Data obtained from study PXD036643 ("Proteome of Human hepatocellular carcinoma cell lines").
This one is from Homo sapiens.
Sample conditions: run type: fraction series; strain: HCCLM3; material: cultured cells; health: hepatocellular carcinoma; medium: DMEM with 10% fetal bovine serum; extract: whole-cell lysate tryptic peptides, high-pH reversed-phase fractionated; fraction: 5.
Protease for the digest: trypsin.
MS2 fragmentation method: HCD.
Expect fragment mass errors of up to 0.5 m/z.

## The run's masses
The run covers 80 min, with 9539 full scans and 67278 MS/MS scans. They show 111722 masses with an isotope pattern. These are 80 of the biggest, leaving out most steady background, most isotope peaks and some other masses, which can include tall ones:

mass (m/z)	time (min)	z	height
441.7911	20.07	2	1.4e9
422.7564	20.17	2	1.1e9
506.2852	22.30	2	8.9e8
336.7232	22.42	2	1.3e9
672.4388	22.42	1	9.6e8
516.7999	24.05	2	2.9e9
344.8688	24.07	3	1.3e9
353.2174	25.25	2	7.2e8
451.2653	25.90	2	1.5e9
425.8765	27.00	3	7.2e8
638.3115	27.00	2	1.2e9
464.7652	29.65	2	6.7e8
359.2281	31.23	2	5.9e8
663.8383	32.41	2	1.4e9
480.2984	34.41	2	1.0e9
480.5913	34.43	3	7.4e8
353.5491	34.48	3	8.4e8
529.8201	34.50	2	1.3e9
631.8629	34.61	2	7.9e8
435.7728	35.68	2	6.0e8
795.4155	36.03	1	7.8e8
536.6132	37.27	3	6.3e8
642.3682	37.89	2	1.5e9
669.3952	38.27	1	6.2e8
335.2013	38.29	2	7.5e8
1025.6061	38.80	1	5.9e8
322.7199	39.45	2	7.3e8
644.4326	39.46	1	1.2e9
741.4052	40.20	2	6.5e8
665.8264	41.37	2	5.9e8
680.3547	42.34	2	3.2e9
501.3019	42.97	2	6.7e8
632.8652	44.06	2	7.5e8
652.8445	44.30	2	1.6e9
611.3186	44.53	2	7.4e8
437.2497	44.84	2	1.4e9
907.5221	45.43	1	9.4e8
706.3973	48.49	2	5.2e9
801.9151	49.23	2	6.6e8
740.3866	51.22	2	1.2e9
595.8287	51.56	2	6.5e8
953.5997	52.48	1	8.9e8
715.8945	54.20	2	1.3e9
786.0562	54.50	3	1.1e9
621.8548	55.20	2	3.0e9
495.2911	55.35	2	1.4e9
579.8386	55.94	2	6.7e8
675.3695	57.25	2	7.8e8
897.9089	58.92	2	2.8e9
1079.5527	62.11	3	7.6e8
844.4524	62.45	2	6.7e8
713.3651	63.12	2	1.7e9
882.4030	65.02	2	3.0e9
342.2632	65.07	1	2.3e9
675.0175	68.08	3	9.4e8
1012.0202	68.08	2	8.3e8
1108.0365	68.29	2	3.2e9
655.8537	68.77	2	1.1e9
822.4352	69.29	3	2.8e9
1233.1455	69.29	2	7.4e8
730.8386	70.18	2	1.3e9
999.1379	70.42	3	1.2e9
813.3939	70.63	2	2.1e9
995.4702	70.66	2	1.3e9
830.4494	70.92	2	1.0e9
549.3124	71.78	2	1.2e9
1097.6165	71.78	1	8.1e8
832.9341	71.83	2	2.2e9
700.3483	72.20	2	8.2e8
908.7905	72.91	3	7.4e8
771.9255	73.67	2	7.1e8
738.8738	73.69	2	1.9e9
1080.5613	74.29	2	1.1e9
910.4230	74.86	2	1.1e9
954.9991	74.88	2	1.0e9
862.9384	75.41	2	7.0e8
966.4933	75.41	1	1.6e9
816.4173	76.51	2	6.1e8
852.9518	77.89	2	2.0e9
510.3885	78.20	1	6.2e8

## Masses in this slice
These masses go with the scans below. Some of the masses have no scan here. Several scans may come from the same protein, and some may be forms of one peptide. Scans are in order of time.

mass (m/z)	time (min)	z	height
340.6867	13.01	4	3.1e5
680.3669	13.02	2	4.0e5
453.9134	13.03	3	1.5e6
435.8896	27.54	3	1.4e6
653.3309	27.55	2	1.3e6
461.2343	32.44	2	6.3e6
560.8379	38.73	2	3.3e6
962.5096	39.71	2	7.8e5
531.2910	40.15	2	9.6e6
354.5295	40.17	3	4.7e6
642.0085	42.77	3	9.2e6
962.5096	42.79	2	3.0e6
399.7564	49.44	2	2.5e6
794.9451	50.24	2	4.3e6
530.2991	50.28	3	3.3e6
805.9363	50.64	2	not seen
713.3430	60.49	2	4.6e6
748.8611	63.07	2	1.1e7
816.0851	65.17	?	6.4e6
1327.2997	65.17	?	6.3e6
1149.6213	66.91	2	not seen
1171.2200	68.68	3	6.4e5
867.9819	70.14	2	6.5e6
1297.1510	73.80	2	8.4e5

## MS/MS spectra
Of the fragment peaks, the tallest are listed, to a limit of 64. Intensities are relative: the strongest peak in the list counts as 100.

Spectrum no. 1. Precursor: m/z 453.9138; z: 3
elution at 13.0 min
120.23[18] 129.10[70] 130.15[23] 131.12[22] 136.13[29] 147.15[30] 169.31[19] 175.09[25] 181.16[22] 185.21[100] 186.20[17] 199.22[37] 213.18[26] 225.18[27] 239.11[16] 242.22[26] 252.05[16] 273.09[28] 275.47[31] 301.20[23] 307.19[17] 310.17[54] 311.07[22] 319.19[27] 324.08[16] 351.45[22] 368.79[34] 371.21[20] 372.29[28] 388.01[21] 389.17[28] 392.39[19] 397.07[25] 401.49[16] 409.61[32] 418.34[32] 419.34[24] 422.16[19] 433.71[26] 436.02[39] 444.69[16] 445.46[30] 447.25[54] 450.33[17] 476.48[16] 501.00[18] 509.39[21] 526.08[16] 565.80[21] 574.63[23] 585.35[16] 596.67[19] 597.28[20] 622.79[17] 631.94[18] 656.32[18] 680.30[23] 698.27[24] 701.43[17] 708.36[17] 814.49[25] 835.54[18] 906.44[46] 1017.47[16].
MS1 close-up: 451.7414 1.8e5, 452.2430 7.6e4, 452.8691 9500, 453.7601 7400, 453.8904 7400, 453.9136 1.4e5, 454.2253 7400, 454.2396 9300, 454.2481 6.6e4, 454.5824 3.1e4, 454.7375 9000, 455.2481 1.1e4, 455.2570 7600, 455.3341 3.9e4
Candidates, best first: {"VLLQAHNHHYK": 0.99}
Protein: Solute carrier family 25 member 16 (SLC25A16, P16260)
Fragment assignments: 129.10 y1-H2O, 136.13 imm Y, 147.15 y1, 185.21 a2, 213.18 b2, 310.17 y2, 418.34 y6^2, 447.25 y3, 526.08 b9^2, 574.63 y9^2, 698.27 y5, 835.54 y6, 906.44 y7, 1017.47 y8-NH3

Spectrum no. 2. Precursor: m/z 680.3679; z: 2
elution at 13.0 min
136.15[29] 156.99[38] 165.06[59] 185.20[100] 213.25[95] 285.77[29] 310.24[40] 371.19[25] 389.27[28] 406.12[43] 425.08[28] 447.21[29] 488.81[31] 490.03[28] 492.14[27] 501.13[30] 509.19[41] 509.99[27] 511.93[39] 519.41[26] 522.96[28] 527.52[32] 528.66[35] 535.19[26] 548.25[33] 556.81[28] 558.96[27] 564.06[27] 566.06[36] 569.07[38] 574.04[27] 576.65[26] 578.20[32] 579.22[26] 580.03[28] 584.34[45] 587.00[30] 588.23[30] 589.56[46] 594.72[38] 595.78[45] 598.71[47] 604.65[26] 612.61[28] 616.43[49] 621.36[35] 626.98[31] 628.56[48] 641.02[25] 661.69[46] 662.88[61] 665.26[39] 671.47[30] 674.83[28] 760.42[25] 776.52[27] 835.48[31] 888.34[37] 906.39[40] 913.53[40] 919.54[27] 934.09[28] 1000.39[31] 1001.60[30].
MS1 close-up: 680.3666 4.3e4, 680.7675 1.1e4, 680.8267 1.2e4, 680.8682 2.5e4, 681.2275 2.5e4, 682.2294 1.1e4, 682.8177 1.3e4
Same neutral mass as scan 1, in a different charge state and at about the same time. The peaks in common include that scan's b2, y2, y3, y6 and y7.
Candidates, best first: {"VLLQAHNHHYK": 0.95}
Protein: Solute carrier family 25 member 16 (SLC25A16, P16260)
Fragment assignments: 136.15 imm Y, 185.20 a2, 213.25 b2, 310.24 y2, 447.21 y3, 584.34 y4, 671.47 precursor-H2O^2, 776.52 b7, 835.48 y6, 906.39 y7, 913.53 b8

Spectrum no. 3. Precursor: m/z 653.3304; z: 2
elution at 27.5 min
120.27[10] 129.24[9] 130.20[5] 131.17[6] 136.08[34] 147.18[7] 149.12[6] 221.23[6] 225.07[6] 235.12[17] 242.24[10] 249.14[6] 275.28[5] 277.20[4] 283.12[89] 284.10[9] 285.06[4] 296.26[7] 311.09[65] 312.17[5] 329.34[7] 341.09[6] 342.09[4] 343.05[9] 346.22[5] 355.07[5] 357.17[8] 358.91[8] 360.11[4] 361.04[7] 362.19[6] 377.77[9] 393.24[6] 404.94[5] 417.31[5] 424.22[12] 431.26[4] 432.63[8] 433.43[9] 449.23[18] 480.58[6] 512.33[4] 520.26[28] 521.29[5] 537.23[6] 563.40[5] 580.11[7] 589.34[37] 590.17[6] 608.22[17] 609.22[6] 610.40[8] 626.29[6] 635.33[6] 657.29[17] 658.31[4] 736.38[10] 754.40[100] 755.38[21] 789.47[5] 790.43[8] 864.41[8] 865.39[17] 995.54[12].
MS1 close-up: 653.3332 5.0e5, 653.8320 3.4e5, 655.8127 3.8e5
Candidates, best first: {"FYLQPHASSGAK": 0.99}
Protein: WD repeat-containing protein 48 (WDR48, Q8TAF3)
Fragment assignments: 136.08 imm Y, 147.18 y1, 275.28 y3, 283.12 a2, 311.09 b2, 329.34 y7^2, 362.19 y4, 377.77 y8^2, 424.22 b3, 431.26 y5-H2O, 449.23 y5, 520.26 y6, 521.29 y6 M+1, 657.29 y7, 658.31 y7 M+1, 736.38 y8-H2O, 754.40 y8, 755.38 y8 M+1, 864.41 y9-H2O, 865.39 y9-NH3, 995.54 y10

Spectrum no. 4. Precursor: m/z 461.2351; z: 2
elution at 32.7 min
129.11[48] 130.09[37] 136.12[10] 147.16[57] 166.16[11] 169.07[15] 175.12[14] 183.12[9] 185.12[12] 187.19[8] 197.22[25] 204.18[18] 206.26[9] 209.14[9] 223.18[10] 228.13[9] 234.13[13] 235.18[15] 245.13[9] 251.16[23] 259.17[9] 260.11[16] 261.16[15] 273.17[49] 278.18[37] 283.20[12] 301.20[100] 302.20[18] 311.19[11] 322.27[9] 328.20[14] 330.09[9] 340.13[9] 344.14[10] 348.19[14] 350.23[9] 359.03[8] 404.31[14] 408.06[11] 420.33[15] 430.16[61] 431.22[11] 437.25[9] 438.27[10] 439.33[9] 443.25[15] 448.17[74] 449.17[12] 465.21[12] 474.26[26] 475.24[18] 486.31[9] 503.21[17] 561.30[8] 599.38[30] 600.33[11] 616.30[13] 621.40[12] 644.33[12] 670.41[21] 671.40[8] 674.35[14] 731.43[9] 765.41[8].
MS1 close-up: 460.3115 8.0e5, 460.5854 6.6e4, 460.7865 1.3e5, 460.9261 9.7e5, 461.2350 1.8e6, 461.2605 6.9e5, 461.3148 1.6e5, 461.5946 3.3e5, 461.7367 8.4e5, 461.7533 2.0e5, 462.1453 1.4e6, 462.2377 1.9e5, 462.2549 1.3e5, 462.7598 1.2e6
Candidates, best first: {"HYFPVMK": 0.95}
Protein: Neurolysin, mitochondrial (NLN, Q9BYT8)
Fragment assignments: 129.11 y1-H2O, 136.12 imm Y, 147.16 y1, 260.11 y2-H2O, 273.17 a2, 278.18 y2, 283.20 b2-H2O, 301.20 b2, 311.19 y5^2, 430.16 b3-H2O, 431.22 b3-H2O M+1, 448.17 b3, 449.17 b3 M+1, 474.26 y4, 621.40 y5, 644.33 b5

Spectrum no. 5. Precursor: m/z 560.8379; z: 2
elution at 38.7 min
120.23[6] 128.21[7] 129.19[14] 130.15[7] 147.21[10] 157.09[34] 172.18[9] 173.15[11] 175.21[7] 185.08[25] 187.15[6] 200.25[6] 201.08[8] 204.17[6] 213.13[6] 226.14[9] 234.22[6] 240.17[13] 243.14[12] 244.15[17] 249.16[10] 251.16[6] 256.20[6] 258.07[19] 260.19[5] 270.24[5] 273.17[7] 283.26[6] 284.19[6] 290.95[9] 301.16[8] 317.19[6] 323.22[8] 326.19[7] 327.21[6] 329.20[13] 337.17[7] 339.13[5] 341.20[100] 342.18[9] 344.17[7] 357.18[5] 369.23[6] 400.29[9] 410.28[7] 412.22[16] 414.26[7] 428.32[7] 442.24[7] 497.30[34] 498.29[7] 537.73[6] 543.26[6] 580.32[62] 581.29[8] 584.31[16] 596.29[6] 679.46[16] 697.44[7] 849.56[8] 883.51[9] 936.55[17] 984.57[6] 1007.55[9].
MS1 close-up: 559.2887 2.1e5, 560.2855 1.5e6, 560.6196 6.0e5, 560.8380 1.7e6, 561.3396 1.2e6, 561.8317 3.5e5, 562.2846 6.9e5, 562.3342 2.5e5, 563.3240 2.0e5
Candidates, best first: {"LASGLVPAAPPK": 0.99}
Protein: Microtubule-associated protein 4 (MAP4, P27816)
Fragment assignments: 147.21 y1, 157.09 a2, 185.08 b2, 226.14 y2-H2O, 244.15 y2 or a3, 290.95 y6^2, 301.16 a4, 323.22 y3-H2O, 329.20 b4, 341.20 y3, 412.22 y4, 414.26 a5, 442.24 b5, 580.32 y6, 581.29 y6 M+1, 679.46 y7, 849.56 y9, 936.55 y10, 1007.55 y11

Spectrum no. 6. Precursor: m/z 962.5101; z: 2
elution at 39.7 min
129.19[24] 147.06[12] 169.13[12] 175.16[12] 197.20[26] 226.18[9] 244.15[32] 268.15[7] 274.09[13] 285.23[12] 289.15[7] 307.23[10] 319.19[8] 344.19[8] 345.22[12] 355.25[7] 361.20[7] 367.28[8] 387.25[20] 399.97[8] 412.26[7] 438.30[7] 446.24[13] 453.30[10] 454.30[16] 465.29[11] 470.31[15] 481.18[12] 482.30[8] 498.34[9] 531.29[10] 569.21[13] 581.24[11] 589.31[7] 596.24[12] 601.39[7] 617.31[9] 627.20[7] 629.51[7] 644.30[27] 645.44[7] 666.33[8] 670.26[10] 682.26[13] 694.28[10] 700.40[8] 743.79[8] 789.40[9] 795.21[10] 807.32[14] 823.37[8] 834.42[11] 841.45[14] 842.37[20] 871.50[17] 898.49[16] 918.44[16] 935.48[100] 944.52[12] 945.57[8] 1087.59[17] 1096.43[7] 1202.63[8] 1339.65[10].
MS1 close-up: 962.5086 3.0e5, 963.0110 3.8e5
Candidates, best first: {"KIPVFHN(+0.98)GSTPTLGETPK": 0.98}
Protein: Sodium bicarbonate cotransporter 3 (SLC4A7, Q9Y6M7)
Fragment assignments: 147.06 y1, 226.18 y2-H2O, 244.15 y2, 345.22 y3, 438.30 b4, 531.29 y5, 627.20 y6-NH3, 644.30 y6, 645.44 y6 M+1, 670.26 y13^2, 743.79 y14^2, 842.37 y8, 898.49 y17^2, 1087.59 y11, 1202.63 y12, 1339.65 y13

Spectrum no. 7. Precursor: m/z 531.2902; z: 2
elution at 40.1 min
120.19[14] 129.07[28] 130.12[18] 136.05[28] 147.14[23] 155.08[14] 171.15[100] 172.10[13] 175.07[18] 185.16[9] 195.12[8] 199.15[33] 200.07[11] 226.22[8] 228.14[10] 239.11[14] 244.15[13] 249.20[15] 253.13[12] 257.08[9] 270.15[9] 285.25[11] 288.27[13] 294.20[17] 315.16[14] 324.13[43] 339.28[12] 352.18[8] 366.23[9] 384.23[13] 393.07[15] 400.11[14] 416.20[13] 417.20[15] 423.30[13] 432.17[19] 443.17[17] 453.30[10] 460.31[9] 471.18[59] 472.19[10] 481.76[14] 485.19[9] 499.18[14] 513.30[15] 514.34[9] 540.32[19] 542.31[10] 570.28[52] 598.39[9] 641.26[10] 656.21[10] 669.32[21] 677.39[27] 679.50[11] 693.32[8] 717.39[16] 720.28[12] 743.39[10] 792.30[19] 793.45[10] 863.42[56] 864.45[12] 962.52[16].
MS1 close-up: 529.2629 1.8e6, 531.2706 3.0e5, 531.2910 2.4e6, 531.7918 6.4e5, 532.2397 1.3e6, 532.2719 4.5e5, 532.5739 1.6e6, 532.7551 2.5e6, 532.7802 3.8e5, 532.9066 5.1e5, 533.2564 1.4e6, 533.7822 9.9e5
Candidates, best first: {"VVADHFVFK": 0.99}
Protein: DGAT1/2-independent enzyme synthesizing storage lipids (TMEM68, Q96MH6)
Fragment assignments: 120.19 imm F, 129.07 y1-H2O, 147.14 y1, 171.15 a2, 199.15 b2, 270.15 b3, 294.20 y2, 339.28 y5^2, 481.76 y8^2, 540.32 y4, 669.32 b6, 677.39 y5, 792.30 y6, 793.45 y6 M+1, 863.42 y7, 864.45 y7 M+1, 962.52 y8

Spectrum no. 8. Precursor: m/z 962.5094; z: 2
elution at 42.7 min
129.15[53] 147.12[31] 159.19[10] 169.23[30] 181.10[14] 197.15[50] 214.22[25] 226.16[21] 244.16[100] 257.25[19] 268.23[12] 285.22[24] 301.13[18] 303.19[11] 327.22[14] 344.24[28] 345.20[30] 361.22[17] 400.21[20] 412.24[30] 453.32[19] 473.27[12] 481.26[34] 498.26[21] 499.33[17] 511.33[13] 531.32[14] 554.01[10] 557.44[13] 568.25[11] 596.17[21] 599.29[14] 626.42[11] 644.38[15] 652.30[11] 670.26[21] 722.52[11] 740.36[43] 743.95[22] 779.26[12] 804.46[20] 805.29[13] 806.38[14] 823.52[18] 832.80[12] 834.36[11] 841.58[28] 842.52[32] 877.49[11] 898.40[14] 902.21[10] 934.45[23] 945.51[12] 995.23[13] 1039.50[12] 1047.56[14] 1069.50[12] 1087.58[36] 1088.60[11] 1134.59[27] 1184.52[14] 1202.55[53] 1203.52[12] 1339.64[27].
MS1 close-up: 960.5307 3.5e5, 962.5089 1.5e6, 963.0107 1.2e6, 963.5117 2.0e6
Same precursor as scan 6, but 3 min later. The peaks in common include that scan's y6, y8, y11, y12, y13, y13^2, y14^2 and y17^2.
Candidates, best first: {"KIPVFHN(+0.98)GSTPTLGETPK": 0.98}
Protein: Sodium bicarbonate cotransporter 3 (SLC4A7, Q9Y6M7)
Fragment assignments: 129.15 y1-H2O, 147.12 y1, 214.22 a2, 226.16 y2-H2O, 244.16 y2, 327.22 y3-H2O, 345.20 y3, 531.32 y5, 557.44 a5, 568.25 b5-NH3, 644.38 y6, 670.26 y13^2, 722.52 b6, 743.95 y14^2, 842.52 y8, 877.49 b8-NH3, 898.40 y17^2, 1069.50 y11-H2O, 1087.58 y11, 1088.60 y11 M+1, 1202.55 y12, 1203.52 y12 M+1, 1339.64 y13

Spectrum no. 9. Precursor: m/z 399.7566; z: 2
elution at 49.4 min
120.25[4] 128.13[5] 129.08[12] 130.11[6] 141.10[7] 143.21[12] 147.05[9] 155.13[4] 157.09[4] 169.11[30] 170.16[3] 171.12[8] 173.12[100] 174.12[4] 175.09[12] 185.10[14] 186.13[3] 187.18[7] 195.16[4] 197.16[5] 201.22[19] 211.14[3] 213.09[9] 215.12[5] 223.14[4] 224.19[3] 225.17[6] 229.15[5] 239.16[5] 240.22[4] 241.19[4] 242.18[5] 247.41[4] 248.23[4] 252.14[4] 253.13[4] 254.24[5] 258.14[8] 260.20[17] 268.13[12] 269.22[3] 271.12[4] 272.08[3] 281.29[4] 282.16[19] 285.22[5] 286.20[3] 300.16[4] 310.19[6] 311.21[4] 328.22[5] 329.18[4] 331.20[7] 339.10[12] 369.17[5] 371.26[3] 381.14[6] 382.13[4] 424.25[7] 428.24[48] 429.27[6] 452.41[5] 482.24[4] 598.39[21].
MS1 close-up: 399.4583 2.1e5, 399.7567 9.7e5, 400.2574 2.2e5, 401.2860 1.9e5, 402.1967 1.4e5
Candidates, best first: {"SLGLPALK": 0.90, "KEIPLAK": 0.10}
More than one sequence is compatible with the scan.
Protein: ADP-ribosylation factor-like protein 1 (ARL1, P40616)
Fragment assignments (best match): 129.08 y1-H2O, 147.05 y1, 173.12 a2, 201.22 b2, 242.18 y2-H2O, 258.14 b3, 260.20 y2, 331.20 y3, 371.26 b4, 428.24 y4, 429.27 y4 M+1, 598.39 y6

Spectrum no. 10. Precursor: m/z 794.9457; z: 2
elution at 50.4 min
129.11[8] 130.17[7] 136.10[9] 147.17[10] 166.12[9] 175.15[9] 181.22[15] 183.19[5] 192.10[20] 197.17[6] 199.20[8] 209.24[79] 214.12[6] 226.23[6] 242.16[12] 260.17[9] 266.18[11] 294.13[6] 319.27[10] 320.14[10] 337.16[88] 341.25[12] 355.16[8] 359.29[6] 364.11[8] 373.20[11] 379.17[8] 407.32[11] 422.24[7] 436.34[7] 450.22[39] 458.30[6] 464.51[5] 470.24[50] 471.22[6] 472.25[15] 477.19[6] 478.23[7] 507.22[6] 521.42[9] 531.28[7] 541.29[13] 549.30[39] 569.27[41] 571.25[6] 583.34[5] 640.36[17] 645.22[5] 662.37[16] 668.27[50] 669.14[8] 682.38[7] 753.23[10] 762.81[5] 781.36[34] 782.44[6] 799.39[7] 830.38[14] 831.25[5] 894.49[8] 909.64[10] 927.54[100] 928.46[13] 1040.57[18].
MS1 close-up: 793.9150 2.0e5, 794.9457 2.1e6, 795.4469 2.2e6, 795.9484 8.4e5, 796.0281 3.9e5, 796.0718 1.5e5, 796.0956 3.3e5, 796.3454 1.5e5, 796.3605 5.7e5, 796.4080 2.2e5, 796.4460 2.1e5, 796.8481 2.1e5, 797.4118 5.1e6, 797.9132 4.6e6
Candidates, best first: {"AHQLVLPPC(+57.02)DVVIK": 0.99}
Protein: Constitutive coactivator of PPAR-gamma-like protein 1 (FAM120A, Q9NZB2) (or a close relative)
Fragment assignments: 129.11 y1-H2O, 147.17 y1, 181.22 a2, 192.10 b2-NH3, 209.24 b2, 242.16 y2-H2O, 260.17 y2, 319.27 b3-H2O, 337.16 b3, 341.25 y3-H2O, 359.29 y3, 422.24 a4, 450.22 b4, 458.30 y4, 531.28 b5-H2O, 549.30 b5, 645.22 b6-NH3, 662.37 b6, 830.38 y7, 831.25 y7 M+1, 927.54 y8, 928.46 y8 M+1, 1040.57 y9

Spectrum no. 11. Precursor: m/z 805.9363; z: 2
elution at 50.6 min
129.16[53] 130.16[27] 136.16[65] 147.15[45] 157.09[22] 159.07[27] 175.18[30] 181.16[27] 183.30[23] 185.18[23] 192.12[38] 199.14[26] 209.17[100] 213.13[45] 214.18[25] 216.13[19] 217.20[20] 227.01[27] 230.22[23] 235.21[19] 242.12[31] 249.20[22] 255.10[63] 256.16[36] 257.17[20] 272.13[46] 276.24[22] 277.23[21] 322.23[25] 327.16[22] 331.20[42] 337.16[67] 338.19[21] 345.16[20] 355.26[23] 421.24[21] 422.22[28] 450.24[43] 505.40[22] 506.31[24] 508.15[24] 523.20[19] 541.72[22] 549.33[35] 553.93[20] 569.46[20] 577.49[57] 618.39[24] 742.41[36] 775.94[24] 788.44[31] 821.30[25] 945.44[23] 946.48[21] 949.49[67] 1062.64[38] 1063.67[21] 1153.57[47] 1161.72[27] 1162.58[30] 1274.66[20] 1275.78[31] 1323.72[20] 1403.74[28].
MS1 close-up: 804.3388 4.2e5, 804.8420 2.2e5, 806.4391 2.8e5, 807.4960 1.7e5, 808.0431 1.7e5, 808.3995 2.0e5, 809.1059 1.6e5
Compared with scan 10, this peptide measures about 21.98 Da heavier. Recurring here: that scan's b2, b3, b4, b5 and y1. Moved by the same mass: that scan's y8 to 949.49, y9 to 1062.64.
Candidates, best first: {"AHQLVLPPC(+57.02)DVVIK with a sodium ion in place of a proton (+21.982 Da); the site is not settled": 0.90}
Protein: Constitutive coactivator of PPAR-gamma-like protein 1 (FAM120A, Q9NZB2) (or a close relative)
Fragment assignments: 129.16 y1-H2O, 147.15 y1, 181.16 a2, 209.17 b2, 242.12 y2-H2O, 337.16 b3, 422.22 a4, 450.24 b4, 549.33 b5, 577.49 b10^2, 742.41 b7-NH3, 949.49 y8, 1062.64 y9, 1063.67 y9 M+1, 1153.57 b10, 1161.72 y10, 1274.66 y11, 1323.72 a12

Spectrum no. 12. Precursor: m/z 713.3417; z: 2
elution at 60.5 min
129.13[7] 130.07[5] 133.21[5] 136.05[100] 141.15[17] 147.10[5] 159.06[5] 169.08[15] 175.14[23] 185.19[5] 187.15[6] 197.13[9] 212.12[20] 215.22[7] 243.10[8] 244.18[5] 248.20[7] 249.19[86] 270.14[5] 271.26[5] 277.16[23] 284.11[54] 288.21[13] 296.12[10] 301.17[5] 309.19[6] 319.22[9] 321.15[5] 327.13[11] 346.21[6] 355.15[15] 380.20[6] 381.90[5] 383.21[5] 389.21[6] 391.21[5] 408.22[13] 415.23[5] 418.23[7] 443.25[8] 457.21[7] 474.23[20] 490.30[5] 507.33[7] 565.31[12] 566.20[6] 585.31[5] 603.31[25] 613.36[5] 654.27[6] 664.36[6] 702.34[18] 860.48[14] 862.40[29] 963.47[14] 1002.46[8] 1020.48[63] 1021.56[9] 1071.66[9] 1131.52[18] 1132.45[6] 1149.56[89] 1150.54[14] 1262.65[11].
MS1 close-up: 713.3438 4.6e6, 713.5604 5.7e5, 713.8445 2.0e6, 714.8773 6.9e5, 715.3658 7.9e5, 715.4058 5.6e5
Candidates, best first: {"YLEGTC(+57.02)VEWLR": 0.99}
Protein: HLA class I histocompatibility antigen, C alpha chain (HLA-C, P10321)
Fragment assignments: 159.06 imm W, 175.14 y1, 249.19 a2, 270.14 y2-H2O, 271.26 y2-NH3, 277.16 b2, 288.21 y2, 389.21 b3-NH3, 457.21 y3-NH3, 474.23 y3, 585.31 y4-H2O, 603.31 y4, 702.34 y5, 862.40 y6, 963.47 y7, 1002.46 y8-H2O, 1020.48 y8, 1021.56 y8 M+1, 1131.52 y9-H2O, 1149.56 y9, 1150.54 y9 M+1, 1262.65 y10

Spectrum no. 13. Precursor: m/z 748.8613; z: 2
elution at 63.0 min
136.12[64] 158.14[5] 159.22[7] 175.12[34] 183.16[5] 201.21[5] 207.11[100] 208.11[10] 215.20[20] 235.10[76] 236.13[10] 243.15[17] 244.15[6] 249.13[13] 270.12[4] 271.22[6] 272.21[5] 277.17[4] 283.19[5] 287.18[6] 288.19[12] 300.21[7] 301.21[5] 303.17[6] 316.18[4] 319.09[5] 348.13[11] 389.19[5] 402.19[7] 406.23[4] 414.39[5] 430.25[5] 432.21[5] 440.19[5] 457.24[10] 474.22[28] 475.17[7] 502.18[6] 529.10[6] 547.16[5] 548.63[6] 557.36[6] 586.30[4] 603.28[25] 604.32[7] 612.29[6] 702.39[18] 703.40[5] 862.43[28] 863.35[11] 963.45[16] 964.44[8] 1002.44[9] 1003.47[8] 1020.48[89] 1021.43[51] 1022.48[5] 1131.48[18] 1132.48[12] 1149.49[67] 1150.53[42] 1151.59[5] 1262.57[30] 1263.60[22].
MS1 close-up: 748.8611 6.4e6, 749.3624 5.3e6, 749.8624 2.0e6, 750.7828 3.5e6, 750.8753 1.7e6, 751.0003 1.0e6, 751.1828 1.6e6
Relative to scan 12, this peptide measures about 71.04 Da heavier. The peaks in common include that scan's y3, y4, y5, y6, y7, y8, y9 and y10. Moved by the same mass: scan 12's b2 to 348.13 (b3 here).
Candidates, best first: {"AYLEGTC(+57.02)VEWLR": 0.99}
Protein: HLA class I histocompatibility antigen, C alpha chain (HLA-C, P10321)
Fragment assignments: 136.12 imm Y, 158.14 y1-NH3, 159.22 imm W, 175.12 y1, 207.11 a2, 235.10 b2, 270.12 y2-H2O, 271.22 y2-NH3, 288.19 y2, 348.13 b3, 457.24 y3-NH3, 474.22 y3, 475.17 y3 M+1, 586.30 y4-NH3, 603.28 y4, 604.32 y4 M+1, 702.39 y5, 703.40 y5 M+1, 862.43 y6, 863.35 y6 M+1, 963.45 y7, 964.44 y7 M+1, 1002.44 y8-H2O, 1020.48 y8, 1021.43 y8 M+1, 1131.48 y9-H2O, 1149.49 y9, 1150.53 y9 M+1, 1262.57 y10, 1263.60 y10 M+1

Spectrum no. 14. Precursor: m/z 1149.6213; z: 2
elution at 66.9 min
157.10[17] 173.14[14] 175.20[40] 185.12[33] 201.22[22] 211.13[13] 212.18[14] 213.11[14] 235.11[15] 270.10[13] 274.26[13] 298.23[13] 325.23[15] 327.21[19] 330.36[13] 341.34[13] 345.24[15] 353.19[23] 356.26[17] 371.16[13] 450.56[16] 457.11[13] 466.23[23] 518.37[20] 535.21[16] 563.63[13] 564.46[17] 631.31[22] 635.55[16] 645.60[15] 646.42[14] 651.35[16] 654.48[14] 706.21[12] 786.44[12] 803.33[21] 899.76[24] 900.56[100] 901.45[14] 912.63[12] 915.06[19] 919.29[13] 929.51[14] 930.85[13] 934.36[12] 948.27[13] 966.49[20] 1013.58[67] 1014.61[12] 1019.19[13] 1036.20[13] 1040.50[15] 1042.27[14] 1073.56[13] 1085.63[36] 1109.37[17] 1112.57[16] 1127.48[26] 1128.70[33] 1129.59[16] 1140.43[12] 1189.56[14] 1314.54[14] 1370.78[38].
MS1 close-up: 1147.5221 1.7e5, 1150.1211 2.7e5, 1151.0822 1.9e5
Candidates, best first: {"IAVSIEDEANKDLPPAALLYR": 0.99}
Protein: Constitutive coactivator of PPAR-gamma-like protein 1 (FAM120A, Q9NZB2)
Fragment assignments: 157.10 a2 or y1-H2O, 175.20 y1, 185.12 b2, 353.19 b4-H2O, 371.16 b4, 466.23 b5-H2O, 564.46 y4, 635.55 y5, 706.21 y6, 803.33 y7, 900.56 y8, 901.45 y8 M+1, 1013.58 y9, 1014.61 y9 M+1, 1128.70 y10, 1129.59 y10 M+1, 1370.78 y12

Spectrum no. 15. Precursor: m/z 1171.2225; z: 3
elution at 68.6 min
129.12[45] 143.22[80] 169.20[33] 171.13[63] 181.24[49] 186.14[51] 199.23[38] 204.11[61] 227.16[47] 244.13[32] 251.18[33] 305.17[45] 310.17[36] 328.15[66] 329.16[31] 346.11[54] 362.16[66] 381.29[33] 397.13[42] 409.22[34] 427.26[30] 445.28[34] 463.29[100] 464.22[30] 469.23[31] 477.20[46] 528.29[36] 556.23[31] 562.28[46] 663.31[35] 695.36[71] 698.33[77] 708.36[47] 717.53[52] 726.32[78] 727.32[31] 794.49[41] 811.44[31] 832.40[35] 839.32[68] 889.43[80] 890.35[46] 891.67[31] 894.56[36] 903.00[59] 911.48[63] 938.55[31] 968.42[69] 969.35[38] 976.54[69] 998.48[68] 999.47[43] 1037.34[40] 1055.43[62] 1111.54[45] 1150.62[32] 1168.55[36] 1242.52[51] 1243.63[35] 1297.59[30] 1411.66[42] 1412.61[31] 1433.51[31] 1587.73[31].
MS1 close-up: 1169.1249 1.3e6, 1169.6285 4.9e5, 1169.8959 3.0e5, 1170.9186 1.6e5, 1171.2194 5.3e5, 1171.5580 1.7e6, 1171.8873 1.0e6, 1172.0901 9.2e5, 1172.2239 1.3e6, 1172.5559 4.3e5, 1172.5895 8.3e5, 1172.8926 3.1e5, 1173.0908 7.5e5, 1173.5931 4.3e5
Candidates, best first: {"GISEDSHLESLQDVGQSAAPTFMISPETVTGTGK with a sodium ion in place of a proton (+21.982 Da) (unlocalised)": 0.90}
Protein: Microtubule-associated protein 4 (MAP4, P27816)
Fragment assignments: 129.12 y1-H2O, 171.13 b2, 186.14 y2-H2O, 204.11 y2, 305.17 y3, 362.16 y4, 463.29 y5, 464.22 y5 M+1, 528.29 b10^2, 562.28 y6, 663.31 y7, 726.32 b7, 727.32 b7 M+1, 794.49 y15^2, 839.32 b8, 911.48 y9, 968.42 b9, 969.35 b9 M+1, 998.48 y10, 999.47 y10 M+1, 1055.43 b10, 1111.54 y11, 1168.55 b11, 1242.52 y12, 1243.63 y12 M+1, 1411.66 b13, 1412.61 b13 M+1, 1587.73 y15

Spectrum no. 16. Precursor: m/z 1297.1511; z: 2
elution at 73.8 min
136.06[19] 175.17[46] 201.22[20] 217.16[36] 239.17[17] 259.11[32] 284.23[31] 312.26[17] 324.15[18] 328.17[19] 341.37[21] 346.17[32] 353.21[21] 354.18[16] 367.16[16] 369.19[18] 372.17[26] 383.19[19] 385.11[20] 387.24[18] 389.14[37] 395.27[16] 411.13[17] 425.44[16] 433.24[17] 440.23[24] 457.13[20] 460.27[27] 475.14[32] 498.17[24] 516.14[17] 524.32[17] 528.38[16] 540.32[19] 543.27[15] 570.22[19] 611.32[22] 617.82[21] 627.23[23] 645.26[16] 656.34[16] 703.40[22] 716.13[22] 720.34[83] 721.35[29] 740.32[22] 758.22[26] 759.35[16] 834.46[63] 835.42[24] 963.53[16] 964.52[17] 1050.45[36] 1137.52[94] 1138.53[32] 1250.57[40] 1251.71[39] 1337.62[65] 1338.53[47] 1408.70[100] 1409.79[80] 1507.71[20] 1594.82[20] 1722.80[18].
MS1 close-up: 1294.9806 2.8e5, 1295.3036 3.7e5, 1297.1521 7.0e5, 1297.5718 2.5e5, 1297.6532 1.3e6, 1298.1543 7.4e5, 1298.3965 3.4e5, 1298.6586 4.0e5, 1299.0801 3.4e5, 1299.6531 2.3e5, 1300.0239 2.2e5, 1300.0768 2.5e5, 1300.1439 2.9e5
Candidates, best first: {"GLISEEELGASVASLSSENPYATIR": 0.99}
Protein: Platelet endothelial aggregation receptor 1 (PEAR1, Q5VY43)
Fragment assignments: 136.06 imm Y, 175.17 y1, 284.23 b3, 353.21 b4-H2O, 372.17 y3-NH3, 389.14 y3, 460.27 y4, 611.32 b6-H2O, 703.40 y6-NH3, 720.34 y6, 721.35 y6 M+1, 740.32 b7-H2O, 758.22 b7, 759.35 b7 M+1, 834.46 y7, 835.42 y7 M+1, 963.53 y8, 1050.45 y9, 1137.52 y10, 1138.53 y10 M+1, 1250.57 y11, 1251.71 y11 M+1, 1337.62 y12, 1338.53 y12 M+1, 1408.70 y13, 1409.79 y13 M+1, 1507.71 y14, 1594.82 y15, 1722.80 y17

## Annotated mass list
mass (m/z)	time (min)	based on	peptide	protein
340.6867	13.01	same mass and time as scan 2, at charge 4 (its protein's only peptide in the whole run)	VLLQAHNHHYK	SLC25A16 (rests on one peptide)
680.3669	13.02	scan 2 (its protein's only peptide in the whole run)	VLLQAHNHHYK	SLC25A16 (rests on one peptide)
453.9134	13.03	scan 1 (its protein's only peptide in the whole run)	VLLQAHNHHYK	SLC25A16 (rests on one peptide)
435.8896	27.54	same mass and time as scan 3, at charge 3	FYLQPHASSGAK	WDR48
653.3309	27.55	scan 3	FYLQPHASSGAK	WDR48
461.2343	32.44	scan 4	HYFPVMK	NLN
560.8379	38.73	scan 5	LASGLVPAAPPK	MAP4
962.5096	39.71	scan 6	KIPVFHN(+0.98)GSTPTLGETPK	SLC4A7
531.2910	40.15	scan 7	VVADHFVFK	TMEM68
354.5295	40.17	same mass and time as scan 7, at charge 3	VVADHFVFK	TMEM68
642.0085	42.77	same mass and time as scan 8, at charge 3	KIPVFHN(+0.98)GSTPTLGETPK	SLC4A7
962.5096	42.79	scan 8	KIPVFHN(+0.98)GSTPTLGETPK	SLC4A7
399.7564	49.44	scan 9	SLGLPALK	ARL1
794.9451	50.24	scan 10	AHQLVLPPC(+57.02)DVVIK	FAM120A (or a close relative)
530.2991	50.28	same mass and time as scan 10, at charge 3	AHQLVLPPC(+57.02)DVVIK	FAM120A (or a close relative)
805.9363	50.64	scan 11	AHQLVLPPC(+57.02)DVVIK + a sodium ion in place of a proton (+21.982 Da) (site open)	FAM120A (or a close relative)
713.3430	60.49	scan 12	YLEGTC(+57.02)VEWLR	HLA-C
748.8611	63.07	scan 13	AYLEGTC(+57.02)VEWLR	HLA-C
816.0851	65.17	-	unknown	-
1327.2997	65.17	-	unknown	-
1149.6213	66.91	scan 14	IAVSIEDEANKDLPPAALLYR	FAM120A
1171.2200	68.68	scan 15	GISEDSHLESLQDVGQSAAPTFMISPETVTGTGK with a sodium ion in place of a proton (+21.982 Da); the site is not settled	MAP4
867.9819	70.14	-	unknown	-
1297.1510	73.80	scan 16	GLISEEELGASVASLSSENPYATIR	PEAR1

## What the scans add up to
- Scans 5 and 15: 2 peptides of Microtubule-associated protein 4 (MAP4, P27816). These scans cover residues 600-633 and 743-754 of its 1152 residues.
- Scans 10, 11 and 14: 2 peptides of Constitutive coactivator of PPAR-gamma-like protein 1 (FAM120A, Q9NZB2). These scans cover residues 271-284 and 583-603 of its 1118 residues. 1 of the peptides could also come from a close relative.
- Scans 12 and 13: 2 peptides of HLA class I histocompatibility antigen, C alpha chain (HLA-C, P10321). These scans cover residues 182-193 of its 366 residues.